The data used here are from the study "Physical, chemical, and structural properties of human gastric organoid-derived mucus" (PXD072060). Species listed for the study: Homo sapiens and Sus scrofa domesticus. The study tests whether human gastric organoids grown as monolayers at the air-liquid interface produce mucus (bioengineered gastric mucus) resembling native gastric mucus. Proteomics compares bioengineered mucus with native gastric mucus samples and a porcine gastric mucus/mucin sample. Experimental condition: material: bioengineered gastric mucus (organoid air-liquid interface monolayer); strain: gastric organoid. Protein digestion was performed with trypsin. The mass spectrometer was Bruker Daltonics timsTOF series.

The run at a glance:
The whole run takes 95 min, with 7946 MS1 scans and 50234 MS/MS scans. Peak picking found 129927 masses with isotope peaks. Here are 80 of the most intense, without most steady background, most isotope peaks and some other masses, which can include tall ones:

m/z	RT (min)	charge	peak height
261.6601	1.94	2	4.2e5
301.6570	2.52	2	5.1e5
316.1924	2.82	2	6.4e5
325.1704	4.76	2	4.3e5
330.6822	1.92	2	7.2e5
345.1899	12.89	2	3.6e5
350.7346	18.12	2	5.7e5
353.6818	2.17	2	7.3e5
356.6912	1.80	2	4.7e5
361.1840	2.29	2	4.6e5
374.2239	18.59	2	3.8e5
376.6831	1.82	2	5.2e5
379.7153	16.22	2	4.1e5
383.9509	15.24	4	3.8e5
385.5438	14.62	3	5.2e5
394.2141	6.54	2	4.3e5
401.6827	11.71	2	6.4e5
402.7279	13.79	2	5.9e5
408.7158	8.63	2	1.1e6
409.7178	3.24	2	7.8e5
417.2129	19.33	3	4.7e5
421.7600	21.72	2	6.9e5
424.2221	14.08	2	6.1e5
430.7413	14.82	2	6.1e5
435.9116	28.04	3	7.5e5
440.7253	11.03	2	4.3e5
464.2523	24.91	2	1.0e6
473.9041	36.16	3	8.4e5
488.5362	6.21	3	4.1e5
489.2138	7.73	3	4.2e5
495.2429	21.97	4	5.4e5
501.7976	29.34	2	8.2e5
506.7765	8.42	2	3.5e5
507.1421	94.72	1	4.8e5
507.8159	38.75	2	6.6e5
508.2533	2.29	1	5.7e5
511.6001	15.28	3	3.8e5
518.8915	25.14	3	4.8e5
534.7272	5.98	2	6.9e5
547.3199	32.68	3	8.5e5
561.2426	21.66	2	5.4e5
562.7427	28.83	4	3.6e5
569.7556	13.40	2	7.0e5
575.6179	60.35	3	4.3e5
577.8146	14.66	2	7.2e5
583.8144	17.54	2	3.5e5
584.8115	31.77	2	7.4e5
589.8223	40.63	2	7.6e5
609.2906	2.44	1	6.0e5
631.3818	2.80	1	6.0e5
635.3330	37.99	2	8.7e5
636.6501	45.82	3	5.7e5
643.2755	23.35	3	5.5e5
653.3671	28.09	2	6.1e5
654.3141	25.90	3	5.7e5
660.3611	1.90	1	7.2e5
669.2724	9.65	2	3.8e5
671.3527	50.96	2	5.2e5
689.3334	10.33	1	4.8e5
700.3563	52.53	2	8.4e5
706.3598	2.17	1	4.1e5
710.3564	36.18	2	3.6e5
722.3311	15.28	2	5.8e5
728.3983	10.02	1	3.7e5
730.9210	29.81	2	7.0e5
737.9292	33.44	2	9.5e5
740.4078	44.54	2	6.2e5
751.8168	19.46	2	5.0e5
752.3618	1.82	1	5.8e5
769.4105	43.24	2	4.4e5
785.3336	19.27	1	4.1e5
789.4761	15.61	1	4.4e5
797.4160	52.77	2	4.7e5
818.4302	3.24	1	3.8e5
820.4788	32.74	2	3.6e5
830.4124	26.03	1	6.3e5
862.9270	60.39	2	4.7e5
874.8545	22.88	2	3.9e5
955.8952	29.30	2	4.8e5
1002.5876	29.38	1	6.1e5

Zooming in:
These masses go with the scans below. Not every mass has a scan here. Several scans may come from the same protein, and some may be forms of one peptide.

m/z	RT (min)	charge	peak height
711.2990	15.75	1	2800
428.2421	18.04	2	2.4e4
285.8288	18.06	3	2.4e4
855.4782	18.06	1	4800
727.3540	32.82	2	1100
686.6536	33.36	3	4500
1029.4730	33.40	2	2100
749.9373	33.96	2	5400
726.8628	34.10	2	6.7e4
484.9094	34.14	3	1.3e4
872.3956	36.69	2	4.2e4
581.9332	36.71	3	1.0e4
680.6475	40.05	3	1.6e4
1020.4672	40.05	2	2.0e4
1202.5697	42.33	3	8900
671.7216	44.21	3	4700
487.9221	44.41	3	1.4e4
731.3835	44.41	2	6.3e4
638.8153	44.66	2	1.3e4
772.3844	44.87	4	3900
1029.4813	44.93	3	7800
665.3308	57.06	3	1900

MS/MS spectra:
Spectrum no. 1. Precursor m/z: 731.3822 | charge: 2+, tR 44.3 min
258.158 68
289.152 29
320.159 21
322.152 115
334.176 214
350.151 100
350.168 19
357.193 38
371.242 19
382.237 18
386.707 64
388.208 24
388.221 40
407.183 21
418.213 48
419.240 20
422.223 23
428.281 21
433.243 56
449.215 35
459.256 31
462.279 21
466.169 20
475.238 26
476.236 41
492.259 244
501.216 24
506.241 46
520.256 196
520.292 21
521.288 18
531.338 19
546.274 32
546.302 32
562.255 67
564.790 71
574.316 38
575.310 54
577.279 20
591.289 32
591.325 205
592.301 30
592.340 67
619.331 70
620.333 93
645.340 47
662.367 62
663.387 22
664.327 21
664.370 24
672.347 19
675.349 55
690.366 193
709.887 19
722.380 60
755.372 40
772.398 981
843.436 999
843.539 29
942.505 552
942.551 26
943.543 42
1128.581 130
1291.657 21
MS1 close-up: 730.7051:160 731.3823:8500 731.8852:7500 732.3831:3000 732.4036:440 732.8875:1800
Best hit: GLYWVAPLNTDGR (prob. 0.99)
Source protein: Olfactomedin-4 (OLFM4, Q6UX06)
Explained peaks: 843.436 = y8; 772.398 = y7; 942.505 = y9; 334.176 = b3; 520.256 = b4; 690.366 = b6; 1128.581 = y10; 350.151 = YW internal; 564.790 = y10^2; 619.331 = b5; 562.255 = y5; 386.707 = y7^2; 662.367 = a6; 722.380 = p-H2O^2; 675.349 = y6; 755.372 = y7-NH3; 357.193 = WVA internal; 422.223 = y8^2; 1291.657 = y11; 672.347 = b6-H2O

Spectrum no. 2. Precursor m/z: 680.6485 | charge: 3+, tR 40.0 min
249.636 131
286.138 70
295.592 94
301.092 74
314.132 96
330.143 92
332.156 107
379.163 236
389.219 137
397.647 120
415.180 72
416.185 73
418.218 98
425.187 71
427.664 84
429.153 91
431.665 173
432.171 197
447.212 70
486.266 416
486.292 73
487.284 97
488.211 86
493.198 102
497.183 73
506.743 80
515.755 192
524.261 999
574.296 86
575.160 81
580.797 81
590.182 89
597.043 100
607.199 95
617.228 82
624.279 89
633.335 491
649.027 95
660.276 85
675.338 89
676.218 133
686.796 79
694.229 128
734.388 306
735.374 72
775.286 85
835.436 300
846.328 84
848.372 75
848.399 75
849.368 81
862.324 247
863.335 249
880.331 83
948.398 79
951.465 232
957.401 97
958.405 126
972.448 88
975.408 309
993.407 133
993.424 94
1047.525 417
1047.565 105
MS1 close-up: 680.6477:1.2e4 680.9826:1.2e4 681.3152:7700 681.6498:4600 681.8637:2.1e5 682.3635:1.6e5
Best hit: GTC(+57.02)QC(+57.02)SVSLPDTTFPVDR (prob. 0.99)
Source protein: Olfactomedin-4 (OLFM4, Q6UX06)
Explained peaks: 524.261 = y9^2; 633.335 = y5; 1047.525 = y9; 486.266 = y4; 975.408 = b9-H2O; 734.388 = y6; 835.436 = y7; 863.335 = b8-H2O 13C; 862.324 = b8-H2O; 515.755 = y9-NH3^2; 389.219 = y3; 676.218 = b6-H2O; 993.407 = b9; 694.229 = b6; 418.218 = y7^2; 607.199 = b5; 429.153 = b4-H2O; 775.286 = b7-H2O; 880.331 = b8; 580.797 = y10^2; 301.092 = b3-H2O

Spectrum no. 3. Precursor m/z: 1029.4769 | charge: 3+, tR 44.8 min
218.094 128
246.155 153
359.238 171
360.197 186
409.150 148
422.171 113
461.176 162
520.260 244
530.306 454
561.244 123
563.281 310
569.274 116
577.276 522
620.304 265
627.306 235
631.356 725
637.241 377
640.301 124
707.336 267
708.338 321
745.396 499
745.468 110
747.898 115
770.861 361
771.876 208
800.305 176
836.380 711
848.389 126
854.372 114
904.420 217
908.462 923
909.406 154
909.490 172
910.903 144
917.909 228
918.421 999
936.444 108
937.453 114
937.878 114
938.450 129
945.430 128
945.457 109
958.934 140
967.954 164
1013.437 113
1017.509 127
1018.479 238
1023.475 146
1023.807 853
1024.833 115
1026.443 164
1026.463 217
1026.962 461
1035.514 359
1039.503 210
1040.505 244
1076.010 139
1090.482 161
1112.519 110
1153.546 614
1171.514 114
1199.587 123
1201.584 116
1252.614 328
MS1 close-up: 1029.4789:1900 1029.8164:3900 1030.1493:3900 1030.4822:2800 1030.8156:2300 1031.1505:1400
Best hit: ITYGQGSGTAVYNNNMYVNMYNTGNIAR (prob. 0.99)
Source protein: Olfactomedin-4 (OLFM4, Q6UX06)
Explained peaks: 918.421 = b10-H2O; 908.462 = y8; 1023.807 = p-NH3^3; 631.356 = y6; 1153.546 = y10; 577.276 = y10^2; 745.396 = y7; 1026.962 = y17^2 13C; 530.306 = y5; 1035.514 = b11; 1252.614 = y11; 708.338 = y12^2; 563.281 = b5; 707.336 = b7; 620.304 = b6; 520.260 = y9^2; 1040.505 = y9 13C; 1018.479 = b11-NH3; 1026.463 = y17^2; 1039.503 = y9; 360.197 = b3-H2O; 359.238 = y3; 246.155 = y2; 1023.475 = p-H2O^3; 1076.010 = y18^2; 938.450 = b10 13C2; 1017.509 = b11-H2O; 848.389 = b9-NH3; 937.453 = b10 13C; 936.444 = b10

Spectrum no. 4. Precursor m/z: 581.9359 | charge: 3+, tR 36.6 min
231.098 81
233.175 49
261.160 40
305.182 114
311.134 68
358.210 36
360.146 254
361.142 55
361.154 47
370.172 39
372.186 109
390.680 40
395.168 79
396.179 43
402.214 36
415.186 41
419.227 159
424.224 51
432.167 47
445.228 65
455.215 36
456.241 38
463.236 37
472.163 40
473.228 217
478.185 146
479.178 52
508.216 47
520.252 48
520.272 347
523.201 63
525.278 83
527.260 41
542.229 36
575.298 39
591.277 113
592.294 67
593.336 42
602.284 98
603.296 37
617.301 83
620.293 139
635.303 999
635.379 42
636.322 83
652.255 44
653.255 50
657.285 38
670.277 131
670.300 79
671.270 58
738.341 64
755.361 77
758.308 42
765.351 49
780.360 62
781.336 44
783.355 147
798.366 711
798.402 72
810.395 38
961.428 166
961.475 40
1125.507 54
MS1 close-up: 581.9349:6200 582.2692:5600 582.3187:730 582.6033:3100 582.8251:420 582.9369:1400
Best hit: TEEIFYYYDTNTGK (prob. 0.99)
Source protein: Olfactomedin-4 (OLFM4, Q6UX06)
Explained peaks: 635.303 = y6; 798.366 = y7; 520.272 = y5; 360.146 = b3; 473.228 = b4; 961.428 = y8; 419.227 = y4; 783.355 = b6; 620.293 = b5; 305.182 = y3; 602.284 = b5-H2O; 231.098 = b2; 755.361 = a6; 592.294 = a5; 445.228 = a4; 780.360 = y7-H2O; 424.224 = IFY internal; 765.351 = b6-H2O; 781.336 = y7-NH3; 390.680 = y7-H2O^2; 261.160 = IF internal; 455.215 = b4-H2O

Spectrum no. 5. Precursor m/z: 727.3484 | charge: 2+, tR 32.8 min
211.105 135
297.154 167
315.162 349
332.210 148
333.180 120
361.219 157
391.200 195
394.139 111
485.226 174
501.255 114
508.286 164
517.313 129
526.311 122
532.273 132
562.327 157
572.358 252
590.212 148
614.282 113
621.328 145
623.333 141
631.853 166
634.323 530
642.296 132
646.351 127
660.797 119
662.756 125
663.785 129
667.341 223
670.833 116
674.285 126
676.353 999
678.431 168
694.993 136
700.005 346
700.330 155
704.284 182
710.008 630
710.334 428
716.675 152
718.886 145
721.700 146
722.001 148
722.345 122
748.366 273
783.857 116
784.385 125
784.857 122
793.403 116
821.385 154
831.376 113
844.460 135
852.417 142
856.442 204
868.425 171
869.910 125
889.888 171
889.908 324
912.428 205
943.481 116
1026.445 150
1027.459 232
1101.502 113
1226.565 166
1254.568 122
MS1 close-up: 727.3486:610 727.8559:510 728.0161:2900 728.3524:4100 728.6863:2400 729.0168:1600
Best hit: VQSIN(+0.98)YNPFDQK (prob. 0.40)
Source protein: Olfactomedin-4 (OLFM4, Q6UX06), if the peptide is right
Explained peaks: 634.323 = y5; 315.162 = b3; 748.366 = y6; 297.154 = b3-H2O; 1226.565 = y10; 1026.445 = y8; 211.105 = b2-NH3

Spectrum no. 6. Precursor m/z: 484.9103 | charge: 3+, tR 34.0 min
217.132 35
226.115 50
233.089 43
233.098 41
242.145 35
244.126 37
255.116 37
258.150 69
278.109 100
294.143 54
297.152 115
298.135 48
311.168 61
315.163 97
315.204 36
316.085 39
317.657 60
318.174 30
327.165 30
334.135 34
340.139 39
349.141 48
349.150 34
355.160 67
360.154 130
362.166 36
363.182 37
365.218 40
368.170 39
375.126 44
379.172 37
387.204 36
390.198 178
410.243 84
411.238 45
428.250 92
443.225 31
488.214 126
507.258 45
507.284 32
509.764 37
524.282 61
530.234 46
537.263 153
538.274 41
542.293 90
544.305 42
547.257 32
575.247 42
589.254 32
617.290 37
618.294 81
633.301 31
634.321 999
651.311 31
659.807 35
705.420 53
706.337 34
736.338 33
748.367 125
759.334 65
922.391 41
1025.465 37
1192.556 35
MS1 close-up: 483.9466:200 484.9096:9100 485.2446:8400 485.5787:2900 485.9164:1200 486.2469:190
Best hit: VQSINYNPFDQK (prob. 0.99)
Source protein: Olfactomedin-4 (OLFM4, Q6UX06)
Explained peaks: 634.321 = y5; 390.198 = y3; 537.263 = y4; 360.154 = PFD internal; 488.214 = PFDQ internal; 748.367 = y6; 297.152 = b3-H2O; 315.163 = b3; 428.250 = b4; 542.293 = b5; 410.243 = b4-H2O; 524.282 = b5-H2O; 317.657 = y5^2; 298.135 = b3-NH3; 617.290 = y5-NH3; 1025.465 = y8; 443.225 = QSIN internal

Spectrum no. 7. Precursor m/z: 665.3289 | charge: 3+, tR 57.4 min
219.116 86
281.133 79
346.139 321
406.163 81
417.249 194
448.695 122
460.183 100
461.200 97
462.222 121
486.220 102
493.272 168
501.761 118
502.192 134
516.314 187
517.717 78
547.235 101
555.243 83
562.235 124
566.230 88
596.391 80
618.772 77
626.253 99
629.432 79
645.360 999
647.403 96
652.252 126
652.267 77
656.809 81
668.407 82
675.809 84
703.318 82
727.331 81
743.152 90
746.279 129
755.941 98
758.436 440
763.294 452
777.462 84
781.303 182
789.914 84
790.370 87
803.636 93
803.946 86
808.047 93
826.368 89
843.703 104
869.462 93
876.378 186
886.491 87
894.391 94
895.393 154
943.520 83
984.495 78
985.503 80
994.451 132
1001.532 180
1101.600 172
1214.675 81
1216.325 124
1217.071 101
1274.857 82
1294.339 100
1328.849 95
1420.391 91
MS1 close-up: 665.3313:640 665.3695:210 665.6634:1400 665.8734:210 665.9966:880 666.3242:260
Best hit: ESFGGSSEIVDQLEVEIR (prob. 0.99)
Source protein: Olfactomedin-4 (OLFM4, Q6UX06)
Explained peaks: 645.360 = y5; 763.294 = b8-H2O; 758.436 = y6; 346.139 = b3-H2O; 417.249 = y3; 516.314 = y4; 876.378 = b9-H2O; 781.303 = b8; 1001.532 = y8; 652.252 = b7; 486.220 = DQLE internal; 460.183 = b5-H2O; 894.391 = b9; 869.462 = y7-NH3; 886.491 = y7; 985.503 = y8-NH3 13C; 984.495 = y8-NH3

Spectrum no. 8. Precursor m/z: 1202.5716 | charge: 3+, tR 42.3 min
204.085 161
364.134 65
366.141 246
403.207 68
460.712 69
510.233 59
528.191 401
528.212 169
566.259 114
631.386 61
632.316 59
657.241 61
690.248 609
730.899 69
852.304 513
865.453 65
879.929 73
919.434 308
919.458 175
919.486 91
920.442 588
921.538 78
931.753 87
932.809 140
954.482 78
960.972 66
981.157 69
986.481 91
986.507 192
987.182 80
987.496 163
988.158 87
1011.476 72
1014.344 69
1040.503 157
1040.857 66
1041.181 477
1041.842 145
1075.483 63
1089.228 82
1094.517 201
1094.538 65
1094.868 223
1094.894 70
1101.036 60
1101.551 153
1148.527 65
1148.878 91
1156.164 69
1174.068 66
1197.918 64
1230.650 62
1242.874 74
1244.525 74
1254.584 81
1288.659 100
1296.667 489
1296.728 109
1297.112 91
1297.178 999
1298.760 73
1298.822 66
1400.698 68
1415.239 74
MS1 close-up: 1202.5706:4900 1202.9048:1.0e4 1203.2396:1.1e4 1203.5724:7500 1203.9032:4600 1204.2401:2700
Best hit: no peptide assigned

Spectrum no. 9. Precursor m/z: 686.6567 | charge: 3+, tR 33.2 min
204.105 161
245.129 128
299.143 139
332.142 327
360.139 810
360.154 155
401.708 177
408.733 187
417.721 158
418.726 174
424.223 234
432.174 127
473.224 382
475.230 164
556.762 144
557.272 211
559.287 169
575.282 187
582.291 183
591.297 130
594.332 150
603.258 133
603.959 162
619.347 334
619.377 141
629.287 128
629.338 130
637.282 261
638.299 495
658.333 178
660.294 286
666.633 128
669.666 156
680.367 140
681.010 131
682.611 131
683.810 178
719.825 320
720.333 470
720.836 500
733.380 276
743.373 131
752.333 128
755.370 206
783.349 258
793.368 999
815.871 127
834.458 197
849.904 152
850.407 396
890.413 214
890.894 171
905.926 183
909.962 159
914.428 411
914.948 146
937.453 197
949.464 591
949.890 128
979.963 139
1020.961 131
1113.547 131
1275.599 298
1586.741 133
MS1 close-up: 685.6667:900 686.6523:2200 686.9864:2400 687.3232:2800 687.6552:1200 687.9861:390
Relative to scan 4, the neutral mass is about 314.16 Da heavier. Shared peaks include that scan's b3, b4 and b6. Shifted by that mass: scan 4's y3 to 619.347 (y6 here), y4 to 733.380 (y7 here), y6 to 949.464 (y9 here), y8 to 1275.599 (y11 here).
Best hit: TEEIFYYYDTNTGKEGK (prob. 0.99)
Source protein: Olfactomedin-4 (OLFM4, Q6UX06)
Explained peaks: 793.368 = y13^2; 360.139 = b3; 949.464 = y9; 720.836 = y12^2 13C2; 638.299 = y11^2; 720.333 = y12^2 13C; 914.428 = y15^2; 473.224 = b4; 619.347 = y6; 332.142 = a3; 719.825 = y12^2; 1275.599 = y11; 733.380 = y7; 783.349 = b6; 424.223 = IFY internal; 905.926 = y15-NH3^2; 475.230 = y9^2; 417.721 = y8^2; 849.904 = y14^2; 556.762 = y10^2; 629.287 = y11-H2O^2; 432.174 = DTNT internal

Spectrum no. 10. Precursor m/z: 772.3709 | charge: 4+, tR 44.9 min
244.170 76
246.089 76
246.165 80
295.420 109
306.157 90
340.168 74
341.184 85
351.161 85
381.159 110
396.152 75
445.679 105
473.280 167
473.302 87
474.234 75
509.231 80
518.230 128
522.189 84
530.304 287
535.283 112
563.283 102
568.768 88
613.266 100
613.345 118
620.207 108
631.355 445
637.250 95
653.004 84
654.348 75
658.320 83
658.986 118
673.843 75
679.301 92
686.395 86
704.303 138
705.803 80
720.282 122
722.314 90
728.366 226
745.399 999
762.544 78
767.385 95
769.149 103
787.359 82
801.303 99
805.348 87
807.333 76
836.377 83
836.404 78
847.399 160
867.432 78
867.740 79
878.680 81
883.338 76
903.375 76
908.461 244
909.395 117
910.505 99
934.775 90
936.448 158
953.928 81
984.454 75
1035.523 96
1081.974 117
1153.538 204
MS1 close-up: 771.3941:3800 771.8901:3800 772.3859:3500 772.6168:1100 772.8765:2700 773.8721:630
Same neutral mass as scan 3, in a different charge state and at about the same time. The peaks in common include scan 3's b5, b10, b11, y5, y6, y7, y8 and y10.
Best hit: ITYGQGSGTAVYNNNMYVNMYNTGNIAR (prob. 0.90)
Source protein: Olfactomedin-4 (OLFM4, Q6UX06)
Explained peaks: 745.399 = y7; 631.355 = y6; 530.304 = y5; 908.461 = y8; 728.366 = y7-NH3; 1153.538 = y10; 473.280 = y4; 847.399 = b9-H2O; 936.448 = b10; 613.345 = y6-H2O; 563.283 = b5; 1035.523 = b11; 568.768 = y10-NH3^2; 246.089 = NM internal

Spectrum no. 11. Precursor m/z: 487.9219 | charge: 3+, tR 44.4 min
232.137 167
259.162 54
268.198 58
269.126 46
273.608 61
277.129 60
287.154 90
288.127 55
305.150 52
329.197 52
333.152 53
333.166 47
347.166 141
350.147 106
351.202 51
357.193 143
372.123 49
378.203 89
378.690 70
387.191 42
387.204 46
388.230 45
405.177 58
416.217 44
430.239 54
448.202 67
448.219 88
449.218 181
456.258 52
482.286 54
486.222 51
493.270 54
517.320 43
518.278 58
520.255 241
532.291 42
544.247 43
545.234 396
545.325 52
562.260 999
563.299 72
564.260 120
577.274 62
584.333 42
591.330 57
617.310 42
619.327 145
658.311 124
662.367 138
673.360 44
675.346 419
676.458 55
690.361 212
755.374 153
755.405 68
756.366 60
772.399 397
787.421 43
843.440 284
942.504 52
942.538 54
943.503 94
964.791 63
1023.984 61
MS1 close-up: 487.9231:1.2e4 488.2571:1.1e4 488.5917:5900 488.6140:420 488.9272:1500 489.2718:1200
Same neutral mass as scan 1, at another charge and at about the same time. Recurring here: that scan's b4, b5, b6, y5, y6, y7, y8 and y9.
Best hit: GLYWVAPLNTDGR (prob. 0.99)
Source protein: Olfactomedin-4 (OLFM4, Q6UX06)
Explained peaks: 562.260 = y5; 675.346 = y6; 772.399 = y7; 545.234 = y5-NH3; 843.440 = y8; 520.255 = b4; 690.361 = b6; 449.218 = YWV internal; 232.137 = y2; 755.374 = y7-NH3; 619.327 = b5; 357.193 = WVA internal; 347.166 = y3; 662.367 = a6; 658.311 = y6-NH3; 448.219 = y4; 591.330 = a5; 942.504 = y9; 544.247 = y5-H2O; 787.421 = b7

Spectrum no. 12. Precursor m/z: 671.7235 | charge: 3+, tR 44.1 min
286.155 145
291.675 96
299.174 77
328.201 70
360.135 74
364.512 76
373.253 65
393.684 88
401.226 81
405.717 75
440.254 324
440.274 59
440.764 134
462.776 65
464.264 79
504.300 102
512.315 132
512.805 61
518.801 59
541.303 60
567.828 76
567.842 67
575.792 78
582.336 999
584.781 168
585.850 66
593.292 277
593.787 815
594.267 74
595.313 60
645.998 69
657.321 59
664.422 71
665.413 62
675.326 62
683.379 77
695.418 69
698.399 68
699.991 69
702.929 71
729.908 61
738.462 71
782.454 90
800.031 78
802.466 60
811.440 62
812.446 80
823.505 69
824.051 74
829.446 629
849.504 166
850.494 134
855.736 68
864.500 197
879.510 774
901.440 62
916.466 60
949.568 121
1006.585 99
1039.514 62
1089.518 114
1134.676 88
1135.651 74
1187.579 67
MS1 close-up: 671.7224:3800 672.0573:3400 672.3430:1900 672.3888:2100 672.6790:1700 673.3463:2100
Best hit: DILILSSHKKAYIEINR (prob. 0.60)
Source protein: Zinc finger protein 638 (ZNF638, Q14966), if the peptide is right
Explained peaks: 879.510 = b8; 440.254 = b8^2; 949.568 = y16^2; 504.300 = b9^2; 1006.585 = y8; 1134.676 = y9; 567.842 = y9^2

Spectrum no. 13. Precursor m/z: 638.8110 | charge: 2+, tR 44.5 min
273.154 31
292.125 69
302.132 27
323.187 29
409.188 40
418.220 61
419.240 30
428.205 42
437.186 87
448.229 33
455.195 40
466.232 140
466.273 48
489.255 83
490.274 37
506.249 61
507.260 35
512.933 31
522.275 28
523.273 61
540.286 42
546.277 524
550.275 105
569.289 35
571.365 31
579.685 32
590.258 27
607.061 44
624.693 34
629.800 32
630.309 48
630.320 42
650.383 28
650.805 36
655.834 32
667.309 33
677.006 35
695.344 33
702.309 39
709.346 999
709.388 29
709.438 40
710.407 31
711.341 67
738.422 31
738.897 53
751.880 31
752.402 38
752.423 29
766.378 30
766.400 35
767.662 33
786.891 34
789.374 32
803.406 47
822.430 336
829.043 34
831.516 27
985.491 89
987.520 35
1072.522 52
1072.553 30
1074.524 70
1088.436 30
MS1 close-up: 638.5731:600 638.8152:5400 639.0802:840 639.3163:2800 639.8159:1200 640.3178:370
Best hit: GFSYLYGAWGR (prob. 0.99)
Source protein: Olfactomedin-4 (OLFM4, Q6UX06)
Explained peaks: 709.346 = y6; 546.277 = y5; 822.430 = y7; 550.275 = b5-H2O; 985.491 = y8; 437.186 = b4-H2O; 489.255 = y4; 292.125 = b3; 418.220 = y3; 1072.522 = y9; 455.195 = b4; 629.800 = p-H2O^2

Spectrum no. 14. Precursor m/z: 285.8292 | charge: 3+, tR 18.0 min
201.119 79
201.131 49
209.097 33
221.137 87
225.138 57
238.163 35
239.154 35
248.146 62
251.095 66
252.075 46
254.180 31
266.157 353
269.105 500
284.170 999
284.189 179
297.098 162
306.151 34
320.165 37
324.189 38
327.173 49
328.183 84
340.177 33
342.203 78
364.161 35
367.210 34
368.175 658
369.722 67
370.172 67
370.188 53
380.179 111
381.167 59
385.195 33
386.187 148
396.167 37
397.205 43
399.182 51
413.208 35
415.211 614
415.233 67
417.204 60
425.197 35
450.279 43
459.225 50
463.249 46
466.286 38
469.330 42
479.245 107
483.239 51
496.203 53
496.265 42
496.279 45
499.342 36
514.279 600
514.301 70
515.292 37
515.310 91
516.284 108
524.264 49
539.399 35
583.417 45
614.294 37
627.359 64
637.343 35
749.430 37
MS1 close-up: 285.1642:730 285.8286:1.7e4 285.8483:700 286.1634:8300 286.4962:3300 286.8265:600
Best hit: LDIVMHK (prob. 0.85)
Source protein: Olfactomedin-4 (OLFM4, Q6UX06)
Explained peaks: 284.170 = y2; 368.175 = VMH internal; 415.211 = y3; 514.279 = y4; 342.203 = b3; 627.359 = y5; 459.225 = DIVM internal; 496.265 = y4-H2O; 324.189 = b3-H2O

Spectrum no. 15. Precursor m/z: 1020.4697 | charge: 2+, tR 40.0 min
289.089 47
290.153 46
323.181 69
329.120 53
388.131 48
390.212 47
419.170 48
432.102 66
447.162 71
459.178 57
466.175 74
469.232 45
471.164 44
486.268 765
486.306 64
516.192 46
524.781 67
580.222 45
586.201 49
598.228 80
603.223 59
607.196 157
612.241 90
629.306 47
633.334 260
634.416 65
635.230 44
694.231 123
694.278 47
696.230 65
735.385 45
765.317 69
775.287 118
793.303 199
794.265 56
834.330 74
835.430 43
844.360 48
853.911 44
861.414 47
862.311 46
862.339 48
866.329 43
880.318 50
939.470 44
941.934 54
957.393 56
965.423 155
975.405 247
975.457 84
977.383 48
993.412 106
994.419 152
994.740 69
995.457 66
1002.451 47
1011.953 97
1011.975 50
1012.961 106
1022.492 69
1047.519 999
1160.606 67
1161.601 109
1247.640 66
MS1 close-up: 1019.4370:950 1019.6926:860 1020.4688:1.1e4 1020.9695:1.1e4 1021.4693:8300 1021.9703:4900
Same neutral mass as scan 2, at another charge and at about the same time. Shared peaks include scan 2's b5, b6, b8, b9, y4, y5, y7 and y9.
Best hit: GTC(+57.02)QC(+57.02)SVSLPDTTFPVDR (prob. 0.99)
Source protein: Olfactomedin-4 (OLFM4, Q6UX06)
Explained peaks: 1047.519 = y9; 486.268 = y4; 633.334 = y5; 975.405 = b9-H2O; 793.303 = b7; 607.196 = b5; 965.423 = a9; 694.231 = b6; 775.287 = b7-H2O; 993.412 = b9; 1011.953 = p-NH3^2; 447.162 = b4; 1160.606 = y10; 1247.640 = y11; 880.318 = b8; 419.170 = a4; 861.414 = y15^2; 862.311 = b8-H2O; 469.232 = y4-NH3; 835.430 = y7

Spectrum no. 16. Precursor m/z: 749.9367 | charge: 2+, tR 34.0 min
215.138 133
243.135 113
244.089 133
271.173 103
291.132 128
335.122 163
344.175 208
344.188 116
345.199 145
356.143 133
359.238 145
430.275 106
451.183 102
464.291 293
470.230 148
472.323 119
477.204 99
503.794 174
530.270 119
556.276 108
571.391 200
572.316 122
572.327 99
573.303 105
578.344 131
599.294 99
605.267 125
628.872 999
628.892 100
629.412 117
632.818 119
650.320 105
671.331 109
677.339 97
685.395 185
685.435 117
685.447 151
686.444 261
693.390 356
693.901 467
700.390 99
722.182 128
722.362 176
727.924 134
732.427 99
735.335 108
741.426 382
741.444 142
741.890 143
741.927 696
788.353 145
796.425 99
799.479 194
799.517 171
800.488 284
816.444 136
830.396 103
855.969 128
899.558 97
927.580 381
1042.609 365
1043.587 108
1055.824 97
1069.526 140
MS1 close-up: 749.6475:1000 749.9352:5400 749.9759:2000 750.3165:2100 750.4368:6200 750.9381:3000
Best hit: LETLDKNNVLAIR (prob. 0.99)
Source protein: Olfactomedin-4 (OLFM4, Q6UX06)
Explained peaks: 628.872 = y11^2; 741.426 = p-NH3^2; 927.580 = y8; 1042.609 = y9; 693.390 = y12^2; 464.291 = y8^2; 344.175 = b3; 571.391 = y5; 799.479 = y7; 359.238 = y3; 215.138 = a2; 578.344 = y10^2; 472.323 = y4; 685.435 = y6; 243.135 = b2; 271.173 = y2-NH3; 700.390 = b6; 796.425 = b7-H2O

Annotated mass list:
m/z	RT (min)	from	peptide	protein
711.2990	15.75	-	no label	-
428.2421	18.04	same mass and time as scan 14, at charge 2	LDIVMHK	OLFM4
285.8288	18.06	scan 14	LDIVMHK	OLFM4
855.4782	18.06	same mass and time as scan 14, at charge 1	LDIVMHK	OLFM4
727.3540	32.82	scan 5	VQSIN(+0.98)YNPFDQK (only a guess)	OLFM4, if the peptide is right
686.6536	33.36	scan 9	TEEIFYYYDTNTGKEGK	OLFM4
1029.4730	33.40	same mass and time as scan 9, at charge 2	TEEIFYYYDTNTGKEGK	OLFM4
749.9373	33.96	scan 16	LETLDKNNVLAIR	OLFM4
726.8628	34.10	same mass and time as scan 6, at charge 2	VQSINYNPFDQK	OLFM4
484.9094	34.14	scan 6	VQSINYNPFDQK	OLFM4
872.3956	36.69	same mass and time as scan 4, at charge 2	TEEIFYYYDTNTGK	OLFM4
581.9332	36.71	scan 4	TEEIFYYYDTNTGK	OLFM4
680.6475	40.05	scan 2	GTC(+57.02)QC(+57.02)SVSLPDTTFPVDR	OLFM4
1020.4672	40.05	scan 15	GTC(+57.02)QC(+57.02)SVSLPDTTFPVDR	OLFM4
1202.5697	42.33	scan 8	no label	-
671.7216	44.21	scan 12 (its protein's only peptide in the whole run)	DILILSSHKKAYIEINR (uncertain)	ZNF638, if the peptide is right (rests on one peptide)
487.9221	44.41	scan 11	GLYWVAPLNTDGR	OLFM4
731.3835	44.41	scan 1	GLYWVAPLNTDGR	OLFM4
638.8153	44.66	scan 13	GFSYLYGAWGR	OLFM4
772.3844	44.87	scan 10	ITYGQGSGTAVYNNNMYVNMYNTGNIAR	OLFM4
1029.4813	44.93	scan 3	ITYGQGSGTAVYNNNMYVNMYNTGNIAR	OLFM4
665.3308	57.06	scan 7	ESFGGSSEIVDQLEVEIR	OLFM4

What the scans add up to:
- Scans 1, 2, 3, 4, 6, 7, 9, 10, 11, 13, 14, 15 and 16: 10 peptides of Olfactomedin-4 (OLFM4, Q6UX06). These scans cover residues 81-98, 175-192, 201-213, 266-276, 286-298, 323-350, 450-473 and 478-489 of its 510 residues. Scan 5 may belong here too.